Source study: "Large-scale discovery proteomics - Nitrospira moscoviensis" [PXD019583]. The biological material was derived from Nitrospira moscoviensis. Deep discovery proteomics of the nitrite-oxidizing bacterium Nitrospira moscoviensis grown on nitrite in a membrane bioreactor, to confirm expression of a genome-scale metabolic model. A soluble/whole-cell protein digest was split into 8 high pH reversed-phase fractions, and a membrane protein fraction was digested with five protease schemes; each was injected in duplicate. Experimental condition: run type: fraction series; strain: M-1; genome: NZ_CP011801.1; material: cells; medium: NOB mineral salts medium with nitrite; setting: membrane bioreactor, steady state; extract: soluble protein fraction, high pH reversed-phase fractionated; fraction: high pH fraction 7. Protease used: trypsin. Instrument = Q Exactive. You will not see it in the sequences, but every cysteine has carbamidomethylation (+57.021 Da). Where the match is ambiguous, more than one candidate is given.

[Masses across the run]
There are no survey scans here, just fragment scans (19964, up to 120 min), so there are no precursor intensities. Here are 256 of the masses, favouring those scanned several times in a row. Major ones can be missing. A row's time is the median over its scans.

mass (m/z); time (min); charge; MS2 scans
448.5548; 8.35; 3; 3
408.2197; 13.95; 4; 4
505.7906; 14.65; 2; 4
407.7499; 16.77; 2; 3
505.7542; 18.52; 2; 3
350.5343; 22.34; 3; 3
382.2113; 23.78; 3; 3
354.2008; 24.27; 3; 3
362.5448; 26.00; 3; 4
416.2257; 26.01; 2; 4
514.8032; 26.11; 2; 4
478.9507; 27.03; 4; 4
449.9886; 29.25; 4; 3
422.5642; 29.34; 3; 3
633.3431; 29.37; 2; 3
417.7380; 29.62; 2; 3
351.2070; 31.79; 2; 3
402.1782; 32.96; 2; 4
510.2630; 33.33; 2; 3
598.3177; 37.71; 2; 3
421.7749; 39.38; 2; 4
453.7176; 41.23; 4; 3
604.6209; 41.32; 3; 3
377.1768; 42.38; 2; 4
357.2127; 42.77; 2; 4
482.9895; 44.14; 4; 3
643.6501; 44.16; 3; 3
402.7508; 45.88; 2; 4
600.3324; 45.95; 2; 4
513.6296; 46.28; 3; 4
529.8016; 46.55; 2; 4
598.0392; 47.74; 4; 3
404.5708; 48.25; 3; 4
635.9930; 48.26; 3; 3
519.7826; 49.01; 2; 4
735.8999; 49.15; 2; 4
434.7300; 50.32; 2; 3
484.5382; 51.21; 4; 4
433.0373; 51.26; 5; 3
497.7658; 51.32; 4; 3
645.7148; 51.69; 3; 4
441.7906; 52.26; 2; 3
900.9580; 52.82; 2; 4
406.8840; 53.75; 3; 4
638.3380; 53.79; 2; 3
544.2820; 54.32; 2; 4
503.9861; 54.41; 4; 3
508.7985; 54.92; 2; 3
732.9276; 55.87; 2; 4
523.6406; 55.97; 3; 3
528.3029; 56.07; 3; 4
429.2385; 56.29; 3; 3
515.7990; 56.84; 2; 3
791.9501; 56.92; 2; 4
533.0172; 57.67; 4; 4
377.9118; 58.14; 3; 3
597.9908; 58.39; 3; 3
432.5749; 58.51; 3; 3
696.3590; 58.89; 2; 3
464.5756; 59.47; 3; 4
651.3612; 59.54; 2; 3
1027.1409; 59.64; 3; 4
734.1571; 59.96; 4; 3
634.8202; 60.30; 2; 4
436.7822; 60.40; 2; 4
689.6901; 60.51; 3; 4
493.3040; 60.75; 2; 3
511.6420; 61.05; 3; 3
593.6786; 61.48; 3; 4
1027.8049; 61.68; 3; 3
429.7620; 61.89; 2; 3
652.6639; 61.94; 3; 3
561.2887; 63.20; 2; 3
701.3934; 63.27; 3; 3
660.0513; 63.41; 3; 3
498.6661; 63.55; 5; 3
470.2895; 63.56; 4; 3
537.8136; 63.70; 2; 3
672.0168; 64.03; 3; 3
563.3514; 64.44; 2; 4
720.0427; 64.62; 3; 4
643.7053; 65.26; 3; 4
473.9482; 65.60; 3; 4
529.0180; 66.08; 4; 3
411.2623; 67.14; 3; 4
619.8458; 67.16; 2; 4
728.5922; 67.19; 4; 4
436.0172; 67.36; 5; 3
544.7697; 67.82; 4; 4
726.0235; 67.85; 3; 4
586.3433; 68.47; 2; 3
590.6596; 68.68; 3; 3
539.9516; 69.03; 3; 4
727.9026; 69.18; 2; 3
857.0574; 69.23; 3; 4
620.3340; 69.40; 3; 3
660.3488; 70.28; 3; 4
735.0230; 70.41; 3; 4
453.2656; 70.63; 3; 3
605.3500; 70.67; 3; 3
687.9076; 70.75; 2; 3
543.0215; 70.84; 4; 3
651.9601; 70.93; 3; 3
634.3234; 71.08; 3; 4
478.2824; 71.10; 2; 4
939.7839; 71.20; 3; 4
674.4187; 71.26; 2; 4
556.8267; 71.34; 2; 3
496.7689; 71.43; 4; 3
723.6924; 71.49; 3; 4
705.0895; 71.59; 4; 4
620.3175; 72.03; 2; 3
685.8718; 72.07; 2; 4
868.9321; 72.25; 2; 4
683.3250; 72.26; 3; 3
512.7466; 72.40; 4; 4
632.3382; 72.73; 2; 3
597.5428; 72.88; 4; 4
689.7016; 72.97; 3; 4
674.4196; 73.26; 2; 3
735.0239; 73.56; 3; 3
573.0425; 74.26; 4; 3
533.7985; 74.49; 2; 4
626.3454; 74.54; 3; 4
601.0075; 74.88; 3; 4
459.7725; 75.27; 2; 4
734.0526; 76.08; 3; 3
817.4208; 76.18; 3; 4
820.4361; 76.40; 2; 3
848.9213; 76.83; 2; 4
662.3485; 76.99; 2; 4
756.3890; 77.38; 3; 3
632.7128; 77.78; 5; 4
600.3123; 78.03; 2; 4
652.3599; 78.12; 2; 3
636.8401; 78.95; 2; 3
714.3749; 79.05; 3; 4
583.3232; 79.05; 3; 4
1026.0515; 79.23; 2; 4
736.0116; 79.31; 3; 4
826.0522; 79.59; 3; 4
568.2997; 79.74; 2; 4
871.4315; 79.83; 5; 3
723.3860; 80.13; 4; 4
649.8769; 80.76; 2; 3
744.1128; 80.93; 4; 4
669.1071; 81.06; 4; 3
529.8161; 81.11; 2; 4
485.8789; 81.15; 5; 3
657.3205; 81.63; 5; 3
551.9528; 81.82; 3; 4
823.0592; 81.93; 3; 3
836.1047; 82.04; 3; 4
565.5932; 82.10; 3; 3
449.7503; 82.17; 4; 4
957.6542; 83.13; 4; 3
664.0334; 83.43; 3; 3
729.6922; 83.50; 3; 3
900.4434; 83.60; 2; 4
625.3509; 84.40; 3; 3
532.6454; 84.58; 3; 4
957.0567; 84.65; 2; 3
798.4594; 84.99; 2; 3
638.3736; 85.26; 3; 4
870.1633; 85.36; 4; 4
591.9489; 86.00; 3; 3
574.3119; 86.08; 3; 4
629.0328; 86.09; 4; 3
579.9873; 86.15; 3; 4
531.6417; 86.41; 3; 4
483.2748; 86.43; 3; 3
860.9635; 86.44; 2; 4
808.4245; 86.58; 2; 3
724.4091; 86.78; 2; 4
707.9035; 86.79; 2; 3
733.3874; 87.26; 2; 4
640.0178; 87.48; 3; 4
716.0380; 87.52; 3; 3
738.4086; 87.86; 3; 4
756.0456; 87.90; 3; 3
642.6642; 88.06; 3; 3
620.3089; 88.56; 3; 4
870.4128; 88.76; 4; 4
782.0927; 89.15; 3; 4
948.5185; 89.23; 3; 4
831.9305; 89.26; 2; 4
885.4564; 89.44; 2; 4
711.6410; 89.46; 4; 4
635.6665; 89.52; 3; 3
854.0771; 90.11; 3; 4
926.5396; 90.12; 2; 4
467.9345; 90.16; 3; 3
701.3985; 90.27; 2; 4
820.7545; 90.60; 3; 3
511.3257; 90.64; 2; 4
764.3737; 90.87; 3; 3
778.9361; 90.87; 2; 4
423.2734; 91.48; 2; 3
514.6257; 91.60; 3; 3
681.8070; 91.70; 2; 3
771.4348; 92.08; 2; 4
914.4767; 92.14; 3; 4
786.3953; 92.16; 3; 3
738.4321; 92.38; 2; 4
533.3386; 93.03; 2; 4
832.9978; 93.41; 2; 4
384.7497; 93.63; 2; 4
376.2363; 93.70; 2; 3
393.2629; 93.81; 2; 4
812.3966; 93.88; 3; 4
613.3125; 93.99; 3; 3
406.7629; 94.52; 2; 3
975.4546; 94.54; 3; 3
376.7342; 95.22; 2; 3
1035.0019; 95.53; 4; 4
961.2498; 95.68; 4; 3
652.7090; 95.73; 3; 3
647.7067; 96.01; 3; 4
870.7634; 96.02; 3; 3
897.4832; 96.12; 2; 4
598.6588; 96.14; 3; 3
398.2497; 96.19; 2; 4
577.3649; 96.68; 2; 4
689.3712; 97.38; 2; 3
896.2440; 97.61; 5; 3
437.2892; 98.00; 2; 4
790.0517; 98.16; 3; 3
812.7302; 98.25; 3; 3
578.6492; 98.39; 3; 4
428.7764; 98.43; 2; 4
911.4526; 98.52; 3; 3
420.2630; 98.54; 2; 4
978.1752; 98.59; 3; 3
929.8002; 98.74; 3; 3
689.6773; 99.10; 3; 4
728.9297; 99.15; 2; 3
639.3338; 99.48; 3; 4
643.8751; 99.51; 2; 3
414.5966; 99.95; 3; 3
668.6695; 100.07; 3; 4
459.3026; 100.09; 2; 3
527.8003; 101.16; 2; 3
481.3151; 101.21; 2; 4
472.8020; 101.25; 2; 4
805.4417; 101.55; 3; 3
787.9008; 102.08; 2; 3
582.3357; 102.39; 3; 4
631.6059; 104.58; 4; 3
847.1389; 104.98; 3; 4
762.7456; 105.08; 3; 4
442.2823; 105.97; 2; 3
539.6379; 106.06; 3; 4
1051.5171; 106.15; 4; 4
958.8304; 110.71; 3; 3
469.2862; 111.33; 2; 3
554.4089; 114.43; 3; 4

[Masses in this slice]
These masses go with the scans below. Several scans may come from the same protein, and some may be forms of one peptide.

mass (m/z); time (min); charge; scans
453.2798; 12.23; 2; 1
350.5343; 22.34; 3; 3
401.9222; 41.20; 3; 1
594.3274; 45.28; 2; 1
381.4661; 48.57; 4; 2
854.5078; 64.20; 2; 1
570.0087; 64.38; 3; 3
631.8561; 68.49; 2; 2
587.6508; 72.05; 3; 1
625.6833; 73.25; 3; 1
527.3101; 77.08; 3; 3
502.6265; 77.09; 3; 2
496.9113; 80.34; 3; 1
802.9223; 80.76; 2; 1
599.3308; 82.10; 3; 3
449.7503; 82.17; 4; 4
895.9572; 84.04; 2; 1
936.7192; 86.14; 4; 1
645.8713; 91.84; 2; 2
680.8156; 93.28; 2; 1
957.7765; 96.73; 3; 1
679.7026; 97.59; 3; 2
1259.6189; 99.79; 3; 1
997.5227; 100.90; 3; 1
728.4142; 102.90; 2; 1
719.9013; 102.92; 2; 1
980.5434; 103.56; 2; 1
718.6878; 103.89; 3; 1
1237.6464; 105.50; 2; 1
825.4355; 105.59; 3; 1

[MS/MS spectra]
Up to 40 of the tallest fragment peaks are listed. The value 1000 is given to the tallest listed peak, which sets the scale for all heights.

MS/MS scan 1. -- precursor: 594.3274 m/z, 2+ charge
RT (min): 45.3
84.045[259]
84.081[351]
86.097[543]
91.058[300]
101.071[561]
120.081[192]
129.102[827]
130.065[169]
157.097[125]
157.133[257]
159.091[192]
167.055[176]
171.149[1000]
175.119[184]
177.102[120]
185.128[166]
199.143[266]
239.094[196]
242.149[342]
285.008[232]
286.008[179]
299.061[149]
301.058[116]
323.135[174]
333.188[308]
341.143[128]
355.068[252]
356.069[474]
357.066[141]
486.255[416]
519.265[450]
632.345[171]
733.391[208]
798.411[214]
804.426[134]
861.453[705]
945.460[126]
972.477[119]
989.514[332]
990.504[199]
Fragment annotation: y1 +R (175.119), y3 +GT (333.188), y4 +W (519.265), y5 +L (632.345), y6 +T (733.391), y7 +A (804.426), y8 +G (861.453), y9 +Q (989.514), b2 +VV (199.143), y9-NH3 (972.477), y9-H2O^2 (486.255), a2 (171.149), imm. Q-NH3 (84.045), imm. L/I (86.097), imm. Q (101.071), imm. W (159.091)
Interpretation: VVQGATLWGTR
Probability: 99%
Could also be: none
From: 2-methylcitrate dehydratase (prpD, A0A0K2G6A2)

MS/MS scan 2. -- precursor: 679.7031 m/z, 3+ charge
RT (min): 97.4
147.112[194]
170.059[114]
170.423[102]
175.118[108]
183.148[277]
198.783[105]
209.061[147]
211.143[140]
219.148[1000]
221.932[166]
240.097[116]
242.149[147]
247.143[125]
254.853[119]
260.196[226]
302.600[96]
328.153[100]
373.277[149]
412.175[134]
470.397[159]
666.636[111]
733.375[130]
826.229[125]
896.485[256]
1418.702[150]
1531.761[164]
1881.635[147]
Fragment annotation: y1 +K (147.112), y2 +L (260.196), y3 +I (373.277), b2 +FV (247.143), b13^2 (733.375), a2 (219.148)
Interpretation: FVGYDRLEADSVLQAILK
Probability: 90%
Could also be: none
From: Alanine--tRNA ligase (alaS, A0A0K2GD80)

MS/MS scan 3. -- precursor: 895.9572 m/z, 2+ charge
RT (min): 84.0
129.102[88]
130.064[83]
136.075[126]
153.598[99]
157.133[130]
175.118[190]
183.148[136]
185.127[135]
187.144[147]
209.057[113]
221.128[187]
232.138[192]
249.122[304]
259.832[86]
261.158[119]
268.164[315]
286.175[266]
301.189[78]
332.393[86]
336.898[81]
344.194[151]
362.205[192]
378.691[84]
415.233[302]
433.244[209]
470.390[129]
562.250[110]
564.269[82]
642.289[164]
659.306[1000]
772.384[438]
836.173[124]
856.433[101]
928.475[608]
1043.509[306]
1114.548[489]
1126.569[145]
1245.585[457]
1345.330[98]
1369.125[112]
Fragment annotation: y1 +R (175.118), y2 +G (232.138), y5 +SNE (562.250), y6 +P (659.306), y7 +L (772.384), y9 +GV (928.475), y10 +D (1043.509), y11 +A (1114.548), y12 +M (1245.585), b2 +AI (185.127), b3 +T (286.175), b4 +F (433.244), y6-NH3 (642.289), b3-H2O (268.164), b4-H2O (415.233), a2 (157.133), internal TF-CO (221.128), internal TF (249.122), internal FL (261.158), internal ITF-H2O (344.194), internal ITF (362.205)
Interpretation: AITFLMADGVLPSNEGR
Probability: 99%
Could also be: none
From: Alanine--tRNA ligase (alaS, A0A0K2GD80)

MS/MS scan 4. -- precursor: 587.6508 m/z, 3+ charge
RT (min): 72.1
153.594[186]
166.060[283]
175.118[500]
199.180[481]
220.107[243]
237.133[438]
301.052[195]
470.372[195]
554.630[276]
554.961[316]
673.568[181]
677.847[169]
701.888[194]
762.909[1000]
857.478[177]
Fragment annotation: y1 +R (175.118), y11^2 (677.847), y13^2 +GI (762.909), y14^3 +H (554.630), b2 +VH (237.133), y14^3 isotope (554.961)
Interpretation: VHGIASALELFYERR
Probability: 60%
Could also be: none
From: J domain-containing protein (NITMOv2_1030, A0A0K2G918), if the peptide is right

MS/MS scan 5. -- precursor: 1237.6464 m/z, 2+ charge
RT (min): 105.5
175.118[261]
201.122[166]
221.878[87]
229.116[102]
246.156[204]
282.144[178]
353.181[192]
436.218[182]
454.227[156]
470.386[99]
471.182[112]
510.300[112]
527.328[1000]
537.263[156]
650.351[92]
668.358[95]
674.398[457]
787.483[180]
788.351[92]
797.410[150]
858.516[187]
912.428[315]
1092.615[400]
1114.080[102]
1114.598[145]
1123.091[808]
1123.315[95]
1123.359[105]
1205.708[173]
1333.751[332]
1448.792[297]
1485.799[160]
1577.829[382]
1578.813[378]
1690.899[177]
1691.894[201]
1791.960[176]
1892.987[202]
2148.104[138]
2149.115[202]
Fragment annotation: y1 +R (175.118), y2 +A (246.156), y5 +PAI (527.328), y6 +F (674.398), y7 +L (787.483), y8 +A (858.516), y10 +SF (1092.615), y11 +L (1205.708), y12 +Q (1333.751), y13 +D (1448.792), y14 +E (1577.829), y15 +L (1690.899), y16 +T (1791.960), y17 +T (1892.987), y20 +PSA (2148.104), y21^2 +P (1123.091), b2 +DL (229.116), y5-NH3 (510.300), y21-H2O^2 (1114.080), y21-NH3^2 (1114.598), a2 (201.122), internal PPS (282.144), internal PPSA (353.181), internal PPSAT (454.227), y15 isotope (1691.894), y20 isotope (2149.115)
Interpretation: DLPPSATTLEDQLSFALFPAIAR isolated at M+1
Probability: 99%
Could also be: none
From: Pyruvate carboxylase subunit B (pycB, A0A0K2G978)

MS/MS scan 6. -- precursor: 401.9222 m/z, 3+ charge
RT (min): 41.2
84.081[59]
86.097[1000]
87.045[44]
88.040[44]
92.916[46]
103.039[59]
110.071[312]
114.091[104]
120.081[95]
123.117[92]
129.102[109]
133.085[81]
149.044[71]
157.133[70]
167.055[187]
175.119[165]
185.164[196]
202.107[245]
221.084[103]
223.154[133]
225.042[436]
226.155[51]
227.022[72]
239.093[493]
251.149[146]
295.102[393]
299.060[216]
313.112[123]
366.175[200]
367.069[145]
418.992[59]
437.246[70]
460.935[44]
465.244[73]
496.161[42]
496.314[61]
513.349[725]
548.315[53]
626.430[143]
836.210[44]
Fragment annotation: y1 +R (175.119), y4 +PLK (513.349), y5 +I (626.430), y8^2 +DLH (496.314), a2 (185.164), internal DLH (366.175), internal VDLH (465.244), imm. K-NH3 (84.081), imm. L/I (86.097), imm. D (88.040), imm. H (110.071)
Interpretation: IVDLHIPLKR
Probability: 90%
Could also be: none
From: DNA binding HTH domain-containing protein (NITMOv2_0331, A0A0K2G7C4)

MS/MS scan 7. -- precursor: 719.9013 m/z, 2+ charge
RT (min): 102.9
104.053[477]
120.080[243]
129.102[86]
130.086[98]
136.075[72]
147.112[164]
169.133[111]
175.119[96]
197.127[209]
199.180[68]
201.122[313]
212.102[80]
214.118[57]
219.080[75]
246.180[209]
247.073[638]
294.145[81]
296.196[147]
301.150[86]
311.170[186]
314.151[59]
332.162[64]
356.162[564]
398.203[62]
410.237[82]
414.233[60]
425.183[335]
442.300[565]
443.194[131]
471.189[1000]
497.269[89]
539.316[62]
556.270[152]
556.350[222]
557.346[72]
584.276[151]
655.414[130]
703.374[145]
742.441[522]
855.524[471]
Fragment annotation: y1 +K (147.112), y2 +V (246.180), y4 +PV (442.300), y6 +VN (655.414), y7 +S (742.441), y8 +L (855.524), b3 +[Gln->pyro-Glu]-QLM (356.162), b4 +D (471.189), b5 +I (584.276), y1-H2O (129.102), y1-NH3 (130.086), y5-NH3 (539.316), a2 (197.127), a4 (443.194), internal LS (201.122), internal NP (212.102), internal VN (214.118), internal MD-CO (219.080), internal MD (247.073), internal PVV (296.196), internal SVN (301.150), internal VNP (311.170), internal SVNP (398.203), internal VNPV (410.237), internal LSVN (414.233), imm. M (104.053)
Interpretation: [Gln->pyro-Glu]-QLMDILSVNPVVK
Probability: 99%
Could also be: none
From: Uncharacterized protein (NITMOv2_2063, A0A0K2GC07)

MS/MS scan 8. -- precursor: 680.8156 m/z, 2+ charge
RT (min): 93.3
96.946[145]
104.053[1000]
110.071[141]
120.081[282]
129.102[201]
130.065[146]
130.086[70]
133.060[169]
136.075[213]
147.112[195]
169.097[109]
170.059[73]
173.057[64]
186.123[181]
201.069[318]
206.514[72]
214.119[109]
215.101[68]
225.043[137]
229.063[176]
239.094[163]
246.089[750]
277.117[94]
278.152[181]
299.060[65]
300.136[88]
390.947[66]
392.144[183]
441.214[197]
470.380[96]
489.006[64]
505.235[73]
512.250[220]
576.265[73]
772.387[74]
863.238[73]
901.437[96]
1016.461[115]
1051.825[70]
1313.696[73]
Fragment annotation: y1 +K (147.112), y2 +M (278.152), y3 +Y (441.214), y4 +A (512.250), y7 +EFL (901.437), y8 +D (1016.461), b2 +MN (246.089), y1-H2O (129.102), y1-NH3 (130.086), b2-NH3 (229.063), internal NV-CO (186.123), internal NV (214.119), internal VD (215.101), internal EF (277.117), internal DEF (392.144), imm. M (104.053), imm. F (120.081), imm. Y (136.075)
Interpretation: MNVDEFLAYMK
Probability: 99%
Could also be: none
From: ATP citrate lyase, alpha subunit (aclA, A0A0K2G940)

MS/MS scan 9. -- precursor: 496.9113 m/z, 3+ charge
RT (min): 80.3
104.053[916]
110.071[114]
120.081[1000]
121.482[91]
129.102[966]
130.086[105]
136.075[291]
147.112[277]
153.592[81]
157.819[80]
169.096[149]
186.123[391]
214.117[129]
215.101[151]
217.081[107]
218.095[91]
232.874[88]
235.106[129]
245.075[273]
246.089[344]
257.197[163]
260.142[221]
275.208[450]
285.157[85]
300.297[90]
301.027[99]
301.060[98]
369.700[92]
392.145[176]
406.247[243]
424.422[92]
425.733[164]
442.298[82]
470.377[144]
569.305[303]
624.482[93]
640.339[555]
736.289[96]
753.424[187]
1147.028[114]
Relative to scan 8, this peptide measures about 128.10 Da heavier. The peaks in common include that scan's b2 and y1. Shifted by that mass: that scan's y2 to 406.247 (y3 here), y3 to 569.305 (y4 here), y4 to 640.339 (y5 here).
Fragment annotation: y1 +K (147.112), y2 +K (275.208), y3 +M (406.247), y4 +Y (569.305), y4^2 (285.157), y5 +A (640.339), y6 +L (753.424), b2 +MN (246.089), b6 (736.289), y1-H2O (129.102), y1-NH3 (130.086), y2-H2O (257.197), a2 (218.095), internal NV-CO (186.123), internal NV (214.117), internal VD (215.101), internal DE-CO (217.081), internal AY (235.106), internal DE (245.075), internal MK (260.142), internal DEF (392.145), imm. M (104.053), imm. F (120.081), imm. Y (136.075)
Interpretation: MNVDEFLAYMKK
Probability: 99%
Could also be: none
From: ATP citrate lyase, alpha subunit (aclA, A0A0K2G940)

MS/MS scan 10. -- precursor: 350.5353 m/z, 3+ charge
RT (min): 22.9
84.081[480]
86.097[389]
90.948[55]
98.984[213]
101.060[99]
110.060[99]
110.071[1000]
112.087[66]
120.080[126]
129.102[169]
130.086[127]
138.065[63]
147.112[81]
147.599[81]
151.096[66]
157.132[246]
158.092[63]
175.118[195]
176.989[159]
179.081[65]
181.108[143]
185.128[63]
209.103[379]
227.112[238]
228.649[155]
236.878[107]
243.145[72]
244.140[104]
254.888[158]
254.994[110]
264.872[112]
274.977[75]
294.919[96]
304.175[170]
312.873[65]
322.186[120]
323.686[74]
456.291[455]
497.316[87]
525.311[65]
Fragment annotation: none made
Interpretation: none found

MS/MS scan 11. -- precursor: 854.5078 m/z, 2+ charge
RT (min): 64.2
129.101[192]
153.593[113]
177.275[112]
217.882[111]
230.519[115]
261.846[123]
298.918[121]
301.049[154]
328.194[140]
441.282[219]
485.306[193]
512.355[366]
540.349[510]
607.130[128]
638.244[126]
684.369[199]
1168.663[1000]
Fragment annotation: y5 (485.306), y12 (1168.663), b4 (328.194), b5 +I (441.282), b6 +V (540.349), y1-H2O (129.101), a6 (512.355)
Interpretation: KAGAIVPPTFGALGPAIK
Probability: 60%
Could also be: none
From: ATP citrate lyase, alpha subunit (aclA, A0A0K2G940), if the peptide is right

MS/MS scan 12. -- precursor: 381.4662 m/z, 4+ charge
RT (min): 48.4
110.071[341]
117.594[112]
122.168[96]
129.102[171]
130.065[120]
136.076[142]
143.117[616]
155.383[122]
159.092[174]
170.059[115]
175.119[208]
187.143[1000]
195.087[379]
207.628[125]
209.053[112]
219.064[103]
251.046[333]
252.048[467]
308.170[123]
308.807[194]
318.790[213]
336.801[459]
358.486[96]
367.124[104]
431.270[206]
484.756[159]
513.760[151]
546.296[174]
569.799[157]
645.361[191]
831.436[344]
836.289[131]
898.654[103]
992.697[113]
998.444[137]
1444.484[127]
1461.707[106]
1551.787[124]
Fragment annotation: y1 +R (175.119), y3 +QK (431.270), y4 +D (546.296), y5 +V (645.361), y6 +W (831.436), y7^2 +H (484.756), y9^2 +IG (569.799), y3-NH3^2 (207.628), a2 (187.143), internal IGH (308.170), imm. H (110.071), imm. W (159.092)
Interpretation: TIGLIGHWVDQKR
Probability: 99%
Could also be: none
From: ATP citrate lyase, alpha subunit (aclA, A0A0K2G940)

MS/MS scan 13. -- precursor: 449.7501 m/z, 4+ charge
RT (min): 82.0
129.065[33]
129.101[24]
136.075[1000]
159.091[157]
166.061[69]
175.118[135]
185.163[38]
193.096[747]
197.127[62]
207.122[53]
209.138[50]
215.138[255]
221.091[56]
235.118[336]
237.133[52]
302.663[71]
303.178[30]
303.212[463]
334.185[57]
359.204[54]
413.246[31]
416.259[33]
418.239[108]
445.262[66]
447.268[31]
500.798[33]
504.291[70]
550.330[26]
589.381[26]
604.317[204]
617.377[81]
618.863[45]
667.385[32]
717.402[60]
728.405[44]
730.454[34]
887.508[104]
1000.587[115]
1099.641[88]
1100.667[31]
Fragment annotation: y1 +R (175.118), y2 +K (303.212), y3 +D (418.239), y4 +W (604.317), y4^2 (302.663), y5 +L (717.402), y5^2 (359.204), y7 +GL (887.508), y8 +I (1000.587), y8^2 (500.798), y9^2 +V (550.330), y10^2 +H (618.863), y11^2 +P (667.385), y11^3 (445.262), b2 +GY (221.091), a2 (193.096), internal PH-CO (207.122), internal HV-CO (209.138), internal PH (235.118), internal HV (237.133), internal PHV (334.185), internal IPHV (447.268), internal PHVIG (504.291), internal PHVIGL (617.377), imm. Y (136.075), imm. W (159.091)
Interpretation: GYEIPHVIGLLWDKR
Probability: 99%
Could also be: none
From: ATP citrate lyase, alpha subunit (aclA, A0A0K2G940)

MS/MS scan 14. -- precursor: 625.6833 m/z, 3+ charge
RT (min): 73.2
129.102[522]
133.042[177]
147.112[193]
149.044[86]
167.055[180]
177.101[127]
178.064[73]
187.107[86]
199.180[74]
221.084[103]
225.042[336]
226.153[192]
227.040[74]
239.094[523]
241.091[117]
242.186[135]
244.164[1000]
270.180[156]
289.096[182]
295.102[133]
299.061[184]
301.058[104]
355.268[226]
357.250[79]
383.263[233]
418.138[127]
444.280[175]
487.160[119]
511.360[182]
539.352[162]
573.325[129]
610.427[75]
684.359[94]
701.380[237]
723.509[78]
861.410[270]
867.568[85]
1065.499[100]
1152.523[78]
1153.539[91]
Fragment annotation: y1 +K (147.112), y2 +P (244.164), y3 +L (357.250), y4 +S (444.280), y5 +E (573.325), y6 +Q (701.380), y7 +C (861.410), y9 +GF (1065.499), y10 +S (1152.523), b2 +IK (242.186), b3 +L (355.268), b7 (723.509), b9 +SG (867.568), y1-H2O (129.102), y2-H2O (226.153), y6-NH3 (684.359), internal IGV (270.180), internal LIGV (383.263), internal CQE (418.138), imm. C(cam) (133.042)
Interpretation: IKLIGVVSGFCQESLPK
Probability: 99%
Could also be: none
From: ATP citrate lyase, alpha subunit (aclA, A0A0K2G940)

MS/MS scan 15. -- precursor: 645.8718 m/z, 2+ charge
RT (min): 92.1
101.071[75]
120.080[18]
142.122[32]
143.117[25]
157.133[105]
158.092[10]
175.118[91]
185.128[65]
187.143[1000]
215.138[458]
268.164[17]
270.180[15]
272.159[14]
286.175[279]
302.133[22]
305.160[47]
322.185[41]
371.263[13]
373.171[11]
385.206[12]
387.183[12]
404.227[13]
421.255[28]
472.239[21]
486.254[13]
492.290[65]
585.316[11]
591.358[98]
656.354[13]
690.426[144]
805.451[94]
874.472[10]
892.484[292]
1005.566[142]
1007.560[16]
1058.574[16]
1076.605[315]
Fragment annotation: y1 +R (175.118), y2 +F (322.185), y3 +V (421.255), y4 +A (492.290), y5 +V (591.358), y6 +V (690.426), y7 +D (805.451), y8 +S (892.484), y9 +L (1005.566), y10 +A (1076.605), b2 +TI (215.138), b3 +A (286.175), y1-NH3 (158.092), y2-NH3 (305.160), y3-NH3 (404.227), y8-H2O (874.472), b3-H2O (268.164), a2 (187.143), internal IA-CO (157.133), internal IA (185.128), internal VVA (270.180), internal ALS (272.159), internal SDV (302.133), internal DVVA (385.206), internal ALSD (387.183), imm. F (120.080)
Interpretation: TIALSDVVAVFR
Probability: 99%
Could also be: none
From: Uncharacterized protein (NITMOv2_2063, A0A0K2GC07)

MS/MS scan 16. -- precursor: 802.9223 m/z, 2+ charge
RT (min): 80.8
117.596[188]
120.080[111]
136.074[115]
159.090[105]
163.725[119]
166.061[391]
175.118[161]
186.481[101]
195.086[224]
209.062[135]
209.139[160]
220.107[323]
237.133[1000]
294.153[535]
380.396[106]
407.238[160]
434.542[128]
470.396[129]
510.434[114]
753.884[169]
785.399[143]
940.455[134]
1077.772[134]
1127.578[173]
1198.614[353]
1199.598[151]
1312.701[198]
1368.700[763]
Fragment annotation: y1 +R (175.118), y9 (1127.578), y10 +A (1198.614), y12 +GI (1368.700), b2 +VH (237.133), b3 +G (294.153), b4 +I (407.238), a2 (209.139), internal HG (195.086), imm. F (120.080), imm. Y (136.074)
Interpretation: VHGIASALELFYER
Probability: 90%
Could also be: none
From: J domain-containing protein (NITMOv2_1030, A0A0K2G918)

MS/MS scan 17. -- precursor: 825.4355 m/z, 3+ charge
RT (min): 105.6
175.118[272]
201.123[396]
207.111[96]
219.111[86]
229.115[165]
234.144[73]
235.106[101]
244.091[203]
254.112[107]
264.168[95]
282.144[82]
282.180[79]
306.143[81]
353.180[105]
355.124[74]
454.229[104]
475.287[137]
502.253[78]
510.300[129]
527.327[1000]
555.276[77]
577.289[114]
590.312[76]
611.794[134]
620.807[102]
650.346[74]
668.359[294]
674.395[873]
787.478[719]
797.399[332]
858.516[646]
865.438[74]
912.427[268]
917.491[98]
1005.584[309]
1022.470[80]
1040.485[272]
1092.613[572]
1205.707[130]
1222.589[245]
Fragment annotation: y1 +R (175.118), y5 (527.327), y5^2 (264.168), y6 +F (674.395), y7 +L (787.478), y8 +A (858.516), y9 +F (1005.584), y10 +S (1092.613), y11 +L (1205.707), b2 +DL (229.115), y5-NH3 (510.300), a2 (201.123), internal SF-CO (207.111), internal FA (219.111), internal SF (235.106), internal DQ (244.091), internal PPS (282.144), internal PAI (282.180), internal SFA (306.143), internal PPSA (353.180), internal PPSAT (454.229), internal PPSATT (555.276)
Interpretation: DLPPSATTLEDQLSFALFPAIAR isolated at M+1
Probability: 90%
Could also be: none
From: Pyruvate carboxylase subunit B (pycB, A0A0K2G978)

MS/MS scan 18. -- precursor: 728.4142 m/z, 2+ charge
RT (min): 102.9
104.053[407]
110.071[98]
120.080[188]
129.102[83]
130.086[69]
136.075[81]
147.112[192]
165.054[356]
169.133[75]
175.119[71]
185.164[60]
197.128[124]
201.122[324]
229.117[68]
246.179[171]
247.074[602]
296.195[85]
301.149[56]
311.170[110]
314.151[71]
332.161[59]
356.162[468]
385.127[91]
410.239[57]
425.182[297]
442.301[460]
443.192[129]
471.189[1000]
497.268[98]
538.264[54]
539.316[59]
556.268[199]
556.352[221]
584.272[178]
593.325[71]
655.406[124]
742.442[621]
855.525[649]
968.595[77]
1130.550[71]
Against scan 7, the neutral mass is about 17.03 Da heavier. Recurring here: scan 7's y1, y2, y4, y6, y7 and y8.
Fragment annotation: y1 +K (147.112), y2 +V (246.179), y4 +PV (442.301), y6 +VN (655.406), y7 +S (742.442), y8 +L (855.525), y9 +I (968.595), y1-H2O (129.102), y1-NH3 (130.086), y5-NH3 (539.316), b3-NH3 (356.162), b4-NH3 (471.189), b5-NH3 (584.272), internal PV-CO (169.133), internal PV (197.128), internal LS (201.122), internal DI (229.117), internal MD (247.074), internal PVV (296.195), internal SVN (301.149), internal VNP (311.170), internal VNPV (410.239), imm. M (104.053)
Interpretation: QLMDILSVNPVVK
Probability: 99%
Could also be: none
From: Uncharacterized protein (NITMOv2_2063, A0A0K2GC07)

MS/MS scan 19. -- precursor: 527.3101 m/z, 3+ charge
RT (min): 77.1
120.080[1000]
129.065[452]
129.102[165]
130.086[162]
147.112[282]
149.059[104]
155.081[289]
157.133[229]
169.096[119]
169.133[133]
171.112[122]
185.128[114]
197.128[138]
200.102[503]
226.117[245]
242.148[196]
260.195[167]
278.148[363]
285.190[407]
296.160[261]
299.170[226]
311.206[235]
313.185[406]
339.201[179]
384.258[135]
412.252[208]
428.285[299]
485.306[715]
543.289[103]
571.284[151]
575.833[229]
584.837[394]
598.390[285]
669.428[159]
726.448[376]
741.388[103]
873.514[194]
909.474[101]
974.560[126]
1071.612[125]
Fragment annotation: y1 +K (147.112), y2 +I (260.195), y4 +PA (428.285), y5 +G (485.306), y6 +L (598.390), y7 +A (669.428), y8 +G (726.448), y9 +F (873.514), y10 +T (974.560), y11 +P (1071.612), y12^2 +P (584.837), b2 +AG (129.065), b3 +A (200.102), b4 +I (313.185), b5 +V (412.252), y1-H2O (129.102), y1-NH3 (130.086), y12-H2O^2 (575.833), a4 (285.190), a5 (384.258), internal GP (155.081), internal AI-CO (157.133), internal PA (169.096), internal VP-CO (169.133), internal LG (171.112), internal AI (185.128), internal VP (197.128), internal GPA (226.117), internal GAI (242.148), internal PPT-H2O (278.148), internal PPT (296.160), internal GALG (299.170), internal ALGP (339.201), internal PPTFGA (571.284), imm. F (120.080)
Interpretation: AGAIVPPTFGALGPAIK
Probability: 99%
Could also be: none
From: ATP citrate lyase, alpha subunit (aclA, A0A0K2G940)

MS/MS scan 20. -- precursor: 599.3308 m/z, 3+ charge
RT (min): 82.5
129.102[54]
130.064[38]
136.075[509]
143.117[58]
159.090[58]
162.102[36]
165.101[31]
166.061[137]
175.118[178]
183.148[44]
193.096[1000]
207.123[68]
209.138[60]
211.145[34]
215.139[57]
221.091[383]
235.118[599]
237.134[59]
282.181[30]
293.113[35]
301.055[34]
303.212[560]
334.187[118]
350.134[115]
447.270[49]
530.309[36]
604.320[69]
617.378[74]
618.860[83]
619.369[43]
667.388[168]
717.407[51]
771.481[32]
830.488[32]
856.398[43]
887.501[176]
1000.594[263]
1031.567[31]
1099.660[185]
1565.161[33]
The same neutral mass as scan 13, in a different charge state. Recurring here: scan 13's y1, y2, y4, y5, y7, y8, y10^2 and y11^2.
Fragment annotation: y1 +R (175.118), y2 +K (303.212), y4 +WD (604.320), y5 +L (717.407), y6 +L (830.488), y7 +G (887.501), y8 +I (1000.594), y9 +V (1099.660), y10^2 +H (618.860), y11^2 +P (667.388), b2 +GY (221.091), b3 +E (350.134), a2 (193.096), internal IP-CO (183.148), internal PH-CO (207.123), internal HV-CO (209.138), internal IP (211.145), internal PH (235.118), internal HV (237.134), internal YE (293.113), internal PHV (334.187), internal IPHV (447.270), internal PHVIGL (617.378), imm. Y (136.075), imm. W (159.090)
Interpretation: GYEIPHVIGLLWDKR
Probability: 99%
Could also be: none
From: ATP citrate lyase, alpha subunit (aclA, A0A0K2G940)

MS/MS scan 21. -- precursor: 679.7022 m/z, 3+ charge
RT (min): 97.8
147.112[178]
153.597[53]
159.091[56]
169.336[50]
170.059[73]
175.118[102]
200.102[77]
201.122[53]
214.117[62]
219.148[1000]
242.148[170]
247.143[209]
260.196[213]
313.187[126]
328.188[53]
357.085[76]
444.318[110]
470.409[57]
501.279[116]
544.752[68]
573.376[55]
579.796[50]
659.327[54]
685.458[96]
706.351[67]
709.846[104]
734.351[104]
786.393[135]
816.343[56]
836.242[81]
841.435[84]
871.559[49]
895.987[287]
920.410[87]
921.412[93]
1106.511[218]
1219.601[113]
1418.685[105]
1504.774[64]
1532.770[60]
The same precursor as scan 2 and at about the same time. Shared peaks include scan 2's b2, y1 and y2.
Fragment annotation: y1 +K (147.112), y2 +L (260.196), y4 +AI (444.318), y6 +LQ (685.458), y8 +SV (871.559), y16^2 (895.987), b2 +FV (247.143), a2 (219.148), internal QA (200.102), internal LQ (242.148), internal LQA (313.187)
Interpretation: FVGYDRLEADSVLQAILK
Probability: 90%
Could also be: none
From: Alanine--tRNA ligase (alaS, A0A0K2GD80)

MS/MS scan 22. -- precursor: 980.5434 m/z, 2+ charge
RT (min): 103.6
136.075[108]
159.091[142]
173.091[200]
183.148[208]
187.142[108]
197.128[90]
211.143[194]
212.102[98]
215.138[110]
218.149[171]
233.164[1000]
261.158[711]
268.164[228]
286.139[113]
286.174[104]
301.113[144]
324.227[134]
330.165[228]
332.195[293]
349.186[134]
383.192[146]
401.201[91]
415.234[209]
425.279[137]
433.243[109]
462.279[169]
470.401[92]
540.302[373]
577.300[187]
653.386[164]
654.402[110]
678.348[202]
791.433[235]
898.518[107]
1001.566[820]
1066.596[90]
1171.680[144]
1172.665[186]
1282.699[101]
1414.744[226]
Fragment annotation: y2 +AK (218.149), y3 +M (349.186), y4 +L (462.279), y5 +D (577.300), y6 +T (678.348), y7 +L (791.433), y9 +PI (1001.566), y11 +GL (1171.680), y13 +DQ (1414.744), b2 +FI (261.158), b3 +A (332.195), b4 +T (433.243), y12-NH3 (1282.699), b4-H2O (415.234), a2 (233.164), internal AT (173.091), internal LP-CO (183.148), internal TL-CO (187.142), internal TL-H2O (197.128), internal LP (211.143), internal TL (215.138), internal GLP (268.164), internal IAT (286.174), internal DQG (301.113), internal LPI (324.227), internal TLD (330.165), internal ATLD (401.201), internal PILTD (540.302), internal PILTDL (653.386)
Interpretation: FIATLDQGLPILTDLMAK
Probability: 99%
Could also be: none
From: Alanine--tRNA ligase (alaS, A0A0K2GD80)

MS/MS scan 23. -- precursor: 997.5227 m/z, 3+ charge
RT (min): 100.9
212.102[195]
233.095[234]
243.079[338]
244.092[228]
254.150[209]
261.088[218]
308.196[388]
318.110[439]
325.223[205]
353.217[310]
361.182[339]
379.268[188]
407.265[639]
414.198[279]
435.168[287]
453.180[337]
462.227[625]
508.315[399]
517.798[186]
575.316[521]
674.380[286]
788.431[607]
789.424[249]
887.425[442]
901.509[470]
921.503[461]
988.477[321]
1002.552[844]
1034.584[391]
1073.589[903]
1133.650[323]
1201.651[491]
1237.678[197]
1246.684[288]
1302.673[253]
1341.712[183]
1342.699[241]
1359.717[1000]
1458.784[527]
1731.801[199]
Fragment annotation: y3 +GER (361.182), y4 +T (462.227), y5 +L (575.316), y6 +V (674.380), y7 +N (788.431), y8 +L (901.509), y9 +T (1002.552), y10 +A (1073.589), y11 +Q (1201.651), y13 +GT (1359.717), y14 +V (1458.784), b2 +EM (261.088), b3 +G (318.110), b8 (887.425), b9 +T (988.477), y13-H2O (1341.712), y13-NH3 (1342.699), b2-H2O (243.079), a2 (233.095), internal PPL (308.196), internal PPLV (407.265), internal PPLVT (508.315)
Interpretation: EMGYPPLVTP[Oxidation]TSQIVGTQATLNVLTGER isolated at M+2
Probability: 75%
Could also be: EM[Oxidation]GYPPLVTPTSQIVGTQATLNVLTGER isolated at M+2 [10%]
Localization is not certain.
From: Pyruvate carboxylase subunit B (pycB, A0A0K2G978)

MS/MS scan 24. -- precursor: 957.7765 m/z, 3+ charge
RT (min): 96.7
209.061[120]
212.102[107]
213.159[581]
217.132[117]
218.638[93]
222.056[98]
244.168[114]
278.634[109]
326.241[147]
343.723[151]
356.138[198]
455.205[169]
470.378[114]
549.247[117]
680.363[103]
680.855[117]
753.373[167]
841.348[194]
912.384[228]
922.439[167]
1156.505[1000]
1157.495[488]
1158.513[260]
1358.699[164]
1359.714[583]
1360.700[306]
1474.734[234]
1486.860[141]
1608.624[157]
Fragment annotation: y4 (549.247), y6 +EY (841.348), y7 +A (912.384), y9 +PF (1156.505), b3 +SMH (356.138), b4 +V (455.205), b7 +LNA (753.373), b9-NH3 (922.439)
Interpretation: SMHVLNAVSPAFTCSLPFAEYVCDR
Probability: 90%
Could also be: none
From: L-2-hydroxyglutarate oxidase (NITMOv2_3317, A0A0K2GFH2)

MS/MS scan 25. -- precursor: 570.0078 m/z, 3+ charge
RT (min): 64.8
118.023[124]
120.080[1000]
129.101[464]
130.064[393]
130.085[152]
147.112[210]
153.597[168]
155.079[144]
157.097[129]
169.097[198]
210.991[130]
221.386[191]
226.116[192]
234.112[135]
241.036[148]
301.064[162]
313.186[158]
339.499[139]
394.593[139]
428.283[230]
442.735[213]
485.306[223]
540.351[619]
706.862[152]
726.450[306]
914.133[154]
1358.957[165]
Relative to scan 19, the neutral mass is about 128.09 Da heavier. Shared peaks include that scan's y1, y4, y5 and y8. Shifted by that mass: scan 19's b5 to 540.351 (b6 here).
Fragment annotation: y1 +K (147.112), y4 +PAI (428.283), y5 +G (485.306), y8 +GAL (726.450), b6 (540.351), y1-H2O (129.101), y1-NH3 (130.085), b3-H2O^2 (120.080), internal GP (155.079), internal PA (169.097), internal GPA (226.116), internal AGAI (313.186)
Interpretation: KAGAIVPPTFGALGPAIK
Probability: 90%
Could also be: none
From: ATP citrate lyase, alpha subunit (aclA, A0A0K2G940)

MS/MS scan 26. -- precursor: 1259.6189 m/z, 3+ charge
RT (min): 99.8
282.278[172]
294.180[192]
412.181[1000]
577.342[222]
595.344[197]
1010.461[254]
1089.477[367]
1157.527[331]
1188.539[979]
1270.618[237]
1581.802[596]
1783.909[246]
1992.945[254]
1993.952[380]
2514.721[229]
Fragment annotation: y2 +FK (294.180), y9 (1010.461), y10 +F (1157.527), y11 +L (1270.618), y14 +PTL (1581.802), b9 (1089.477), b10 +V (1188.539), a3 (412.181), internal PSSPLI (595.344)
Interpretation: YFEQQGHQAVPSSPLIPQADPTLLFTNAGMNQFK isolated at M+2
Probability: 30%
Could also be: YFEQQGHQAVPSSPLIPQ[Deamidated]ADPTLLFTNAGMNQFK isolated at M+1 [25%]
The 1 Da shift has two readings: isotope or deamidation.
From: Alanine--tRNA ligase (alaS, A0A0K2GD80), if the peptide is right

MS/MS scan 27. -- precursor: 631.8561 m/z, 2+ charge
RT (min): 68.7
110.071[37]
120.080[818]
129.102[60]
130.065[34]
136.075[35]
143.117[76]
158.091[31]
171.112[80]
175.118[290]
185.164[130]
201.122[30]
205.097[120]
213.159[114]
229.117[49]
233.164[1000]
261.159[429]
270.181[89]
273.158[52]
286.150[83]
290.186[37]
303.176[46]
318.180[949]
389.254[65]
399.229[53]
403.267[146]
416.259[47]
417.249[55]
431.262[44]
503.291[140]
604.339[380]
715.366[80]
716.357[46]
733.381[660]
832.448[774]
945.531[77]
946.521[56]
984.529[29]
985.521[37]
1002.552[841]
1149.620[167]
Fragment annotation: y1 +R (175.118), y2 +Q (303.176), y3 +L (416.259), y4 +S (503.291), y5 +T (604.339), y6 +E (733.381), y7 +V (832.448), y8 +L (945.531), y9 +G (1002.552), y10 +F (1149.620), b2 +IF (261.159), b3 +G (318.180), b4 +L (431.262), y1-NH3 (158.091), y2-NH3 (286.150), y3-NH3 (399.229), y6-H2O (715.366), y6-NH3 (716.357), y9-NH3 (985.521), a2 (233.164), a3 (290.186), a4 (403.267), internal GL-CO (143.117), internal GL (171.112), internal LV-CO (185.164), internal SL (201.122), internal FG (205.097), internal LV (213.159), internal VE (229.117), internal GLV (270.181), internal FGLV (417.249), imm. F (120.080)
Interpretation: IFGLVETSLQR
Probability: 99%
Could also be: none
From: Alanine--tRNA ligase (alaS, A0A0K2GD80)

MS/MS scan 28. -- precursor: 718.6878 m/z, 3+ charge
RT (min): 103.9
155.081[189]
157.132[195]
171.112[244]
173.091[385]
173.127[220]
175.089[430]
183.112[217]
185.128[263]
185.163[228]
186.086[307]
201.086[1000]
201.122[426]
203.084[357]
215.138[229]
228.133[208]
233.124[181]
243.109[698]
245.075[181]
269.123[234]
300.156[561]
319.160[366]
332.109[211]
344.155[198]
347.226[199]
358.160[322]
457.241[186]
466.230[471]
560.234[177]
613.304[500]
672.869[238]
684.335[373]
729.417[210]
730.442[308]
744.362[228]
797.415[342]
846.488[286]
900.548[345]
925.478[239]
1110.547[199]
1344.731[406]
Fragment annotation: y3 +GDK (319.160), y4 +F (466.230), y5 +F (613.304), y6 +A (684.335), y7 +L (797.415), y9 +GA (925.478), y11 +AN (1110.547), b2 +AE (201.086), b3 +V (300.156), a2 (173.091), internal ANG (243.109)
Interpretation: AEVMSLQDAVANGALAFFGDK
Probability: 90%
Could also be: none
From: Alanine--tRNA ligase (alaS, A0A0K2GD80)
Another precursor seems to contribute: AMLEDIAILTGGQVISEDLGIKLENVK (4+, m/z 718.14): b2 (203.084), b5 (560.234), y6 (730.442), b7 (744.362), y8 (900.548), y12 (1344.731)

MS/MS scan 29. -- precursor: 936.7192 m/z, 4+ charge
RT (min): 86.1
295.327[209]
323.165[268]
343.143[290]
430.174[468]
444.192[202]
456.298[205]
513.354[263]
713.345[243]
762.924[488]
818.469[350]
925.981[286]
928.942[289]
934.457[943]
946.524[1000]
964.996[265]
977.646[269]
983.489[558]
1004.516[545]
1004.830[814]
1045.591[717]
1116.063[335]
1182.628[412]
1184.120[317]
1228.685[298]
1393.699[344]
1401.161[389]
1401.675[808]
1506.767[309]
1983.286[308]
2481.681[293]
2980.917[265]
Fragment annotation: y8 (818.469), y9 +Q (946.524), y10 +V (1045.591), y15^2 (762.924), y19^2 (964.996), y27^2 (1401.161), y27^3 (934.457), y29^3 +PL (1004.516)
Interpretation: IASCVTVPLPSSYHTISSDSDGLATHVQAITASSLR isolated at M+2
Probability: 60%
Could also be: none
From: Glucose-1-phosphate cytidylyltransferase (rfbF, A0A0K2GFR5), if the peptide is right

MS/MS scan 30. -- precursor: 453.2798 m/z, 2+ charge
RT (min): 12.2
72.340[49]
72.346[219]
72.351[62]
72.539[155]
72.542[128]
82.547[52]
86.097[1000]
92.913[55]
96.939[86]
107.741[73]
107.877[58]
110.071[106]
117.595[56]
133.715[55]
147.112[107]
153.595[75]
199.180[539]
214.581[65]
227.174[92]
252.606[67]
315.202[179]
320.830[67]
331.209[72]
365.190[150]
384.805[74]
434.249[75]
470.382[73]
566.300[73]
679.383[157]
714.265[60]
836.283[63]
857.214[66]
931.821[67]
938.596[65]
Fragment annotation: y1 +K (147.112), y3 +PA (315.202), y5 +NH (566.300), y6 +L (679.383), b2 +LI (227.174), y4-H2O (434.249), a2 (199.180), internal LNH (365.190), imm. L/I (86.097), imm. H (110.071)
Interpretation: LILNHPAK
Probability: 95%
Could also be: none
From: Uncharacterized protein (NITMOv2_3612, A0A0K2GGP3)

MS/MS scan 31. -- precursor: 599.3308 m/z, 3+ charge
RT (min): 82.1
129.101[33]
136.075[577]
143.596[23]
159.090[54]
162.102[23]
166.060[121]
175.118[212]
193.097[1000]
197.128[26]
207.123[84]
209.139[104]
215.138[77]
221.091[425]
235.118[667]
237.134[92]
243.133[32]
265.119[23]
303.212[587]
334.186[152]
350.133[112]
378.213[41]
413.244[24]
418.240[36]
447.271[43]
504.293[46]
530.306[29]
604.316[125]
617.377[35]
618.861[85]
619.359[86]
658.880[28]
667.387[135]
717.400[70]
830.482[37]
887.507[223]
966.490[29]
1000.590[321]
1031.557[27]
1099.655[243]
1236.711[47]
The same precursor as scan 20 and at about the same time. Shared peaks include scan 20's y4, y5, y6, y7, y8, y9, y10^2 and y11^2.
Fragment annotation: y1 +R (175.118), y2 +K (303.212), y3 +D (418.240), y4 +W (604.316), y5 +L (717.400), y6 +L (830.482), y7 +G (887.507), y8 +I (1000.590), y9 +V (1099.655), y10 +H (1236.711), y10^2 (618.861), y11^2 +P (667.387), b2 +GY (221.091), b3 +E (350.133), b9 (966.490), y2-NH3^2 (143.596), y11-NH3^2 (658.880), a2 (193.097), internal PH-CO (207.123), internal HV-CO (209.139), internal EI-CO (215.138), internal PH (235.118), internal HV (237.134), internal EI (243.133), internal PHV (334.186), internal IPHV (447.271), internal PHVIG (504.293), internal PHVIGL (617.377), imm. Y (136.075), imm. W (159.090), y10^2 isotope (619.359)
Interpretation: GYEIPHVIGLLWDKR
Probability: 99%
Could also be: none
From: ATP citrate lyase, alpha subunit (aclA, A0A0K2G940)

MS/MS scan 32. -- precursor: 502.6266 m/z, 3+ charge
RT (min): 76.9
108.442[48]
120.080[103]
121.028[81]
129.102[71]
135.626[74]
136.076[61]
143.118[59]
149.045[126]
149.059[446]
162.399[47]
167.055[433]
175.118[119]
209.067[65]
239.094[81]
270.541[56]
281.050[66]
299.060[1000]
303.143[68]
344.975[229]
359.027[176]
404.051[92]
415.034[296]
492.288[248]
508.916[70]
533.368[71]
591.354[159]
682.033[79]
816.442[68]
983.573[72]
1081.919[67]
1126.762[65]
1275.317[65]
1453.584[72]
Compared with scan 15, the neutral mass is about 215.13 Da heavier. Recurring here: that scan's y1, y4 and y5.
Fragment annotation: y1 +R (175.118), y4 +AVF (492.288), y5 +V (591.354), b8 (816.442), imm. F (120.080)
Interpretation: SKTIALSDVVAVFR
Probability: 90%
Could also be: none
From: Uncharacterized protein (NITMOv2_2063, A0A0K2GC07)

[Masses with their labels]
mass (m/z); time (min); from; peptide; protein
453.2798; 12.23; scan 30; LILNHPAK; Uncharacterized protein (A0A0K2GGP3)
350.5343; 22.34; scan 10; unlabelled; -
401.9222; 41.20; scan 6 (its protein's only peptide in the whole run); IVDLHIPLKR; DNA binding HTH domain-containing protein (A0A0K2G7C4) (rests on one peptide)
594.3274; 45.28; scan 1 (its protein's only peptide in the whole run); VVQGATLWGTR; prpD (rests on one peptide)
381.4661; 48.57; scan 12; TIGLIGHWVDQKR; aclA
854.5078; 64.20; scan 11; KAGAIVPPTFGALGPAIK (uncertain); aclA, if the peptide is right
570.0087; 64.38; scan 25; KAGAIVPPTFGALGPAIK; aclA
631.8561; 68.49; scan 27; IFGLVETSLQR; alaS
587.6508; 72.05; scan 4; VHGIASALELFYERR (uncertain); J domain-containing protein (A0A0K2G918), if the peptide is right
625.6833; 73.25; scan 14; IKLIGVVSGFCQESLPK; aclA
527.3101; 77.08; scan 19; AGAIVPPTFGALGPAIK; aclA
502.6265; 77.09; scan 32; SKTIALSDVVAVFR; Uncharacterized protein (A0A0K2GC07)
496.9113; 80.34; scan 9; MNVDEFLAYMKK; aclA
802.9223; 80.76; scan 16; VHGIASALELFYER; J domain-containing protein (A0A0K2G918)
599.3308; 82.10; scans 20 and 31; GYEIPHVIGLLWDKR; aclA
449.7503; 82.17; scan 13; GYEIPHVIGLLWDKR; aclA
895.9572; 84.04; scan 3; AITFLMADGVLPSNEGR; alaS
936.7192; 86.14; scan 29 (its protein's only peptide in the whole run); IASCVTVPLPSSYHTISSDSDGLATHVQAITASSLR isolated at M+2 (uncertain); rfbF, if the peptide is right (rests on one peptide)
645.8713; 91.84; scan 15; TIALSDVVAVFR; Uncharacterized protein (A0A0K2GC07)
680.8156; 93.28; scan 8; MNVDEFLAYMK; aclA
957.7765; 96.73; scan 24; SMHVLNAVSPAFTCSLPFAEYVCDR; L-2-hydroxyglutarate oxidase (A0A0K2GFH2)
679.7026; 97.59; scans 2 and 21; FVGYDRLEADSVLQAILK; alaS
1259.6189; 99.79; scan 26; YFEQQGHQAVPSSPLIPQADPTLLFTNAGMNQFK isolated at M+2 (only a guess); alaS, if the peptide is right
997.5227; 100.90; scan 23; EMGYPPLVTP[Oxidation]TSQIVGTQATLNVLTGER isolated at M+2 (site uncertain); pycB
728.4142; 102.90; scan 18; QLMDILSVNPVVK; Uncharacterized protein (A0A0K2GC07)
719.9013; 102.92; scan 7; [Gln->pyro-Glu]-QLMDILSVNPVVK; Uncharacterized protein (A0A0K2GC07)
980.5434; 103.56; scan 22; FIATLDQGLPILTDLMAK; alaS
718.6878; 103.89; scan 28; AEVMSLQDAVANGALAFFGDK; alaS
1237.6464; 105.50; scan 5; DLPPSATTLEDQLSFALFPAIAR isolated at M+1; pycB
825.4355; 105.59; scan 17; DLPPSATTLEDQLSFALFPAIAR isolated at M+1; pycB

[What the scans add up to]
- Scans 2, 3, 21, 22, 27 and 28: 5 peptides of Alanine--tRNA ligase (alaS, A0A0K2GD80). These scans cover residues 282-298, 359-376, 458-475, 629-649 and 867-877 of its 877 residues. Scan 26 may belong here too.
- Scans 5, 17 and 23: 2 peptides of Pyruvate carboxylase subunit B (pycB, A0A0K2G978). These scans cover residues 371-398 and 454-476 of its 651 residues.
- Scans 7, 15, 18 and 32: 3 peptides of Uncharacterized protein (NITMOv2_2063, A0A0K2GC07). These scans cover residues 53-65 and 105-118 of its 121 residues.
- Scans 8, 9, 12, 13, 14, 19, 20, 25 and 31: 7 peptides of ATP citrate lyase, alpha subunit (aclA, A0A0K2G940). These scans cover residues 251-267, 295-312, 381-395, 469-480 and 567-579 of its 606 residues. Scan 11 may belong here too.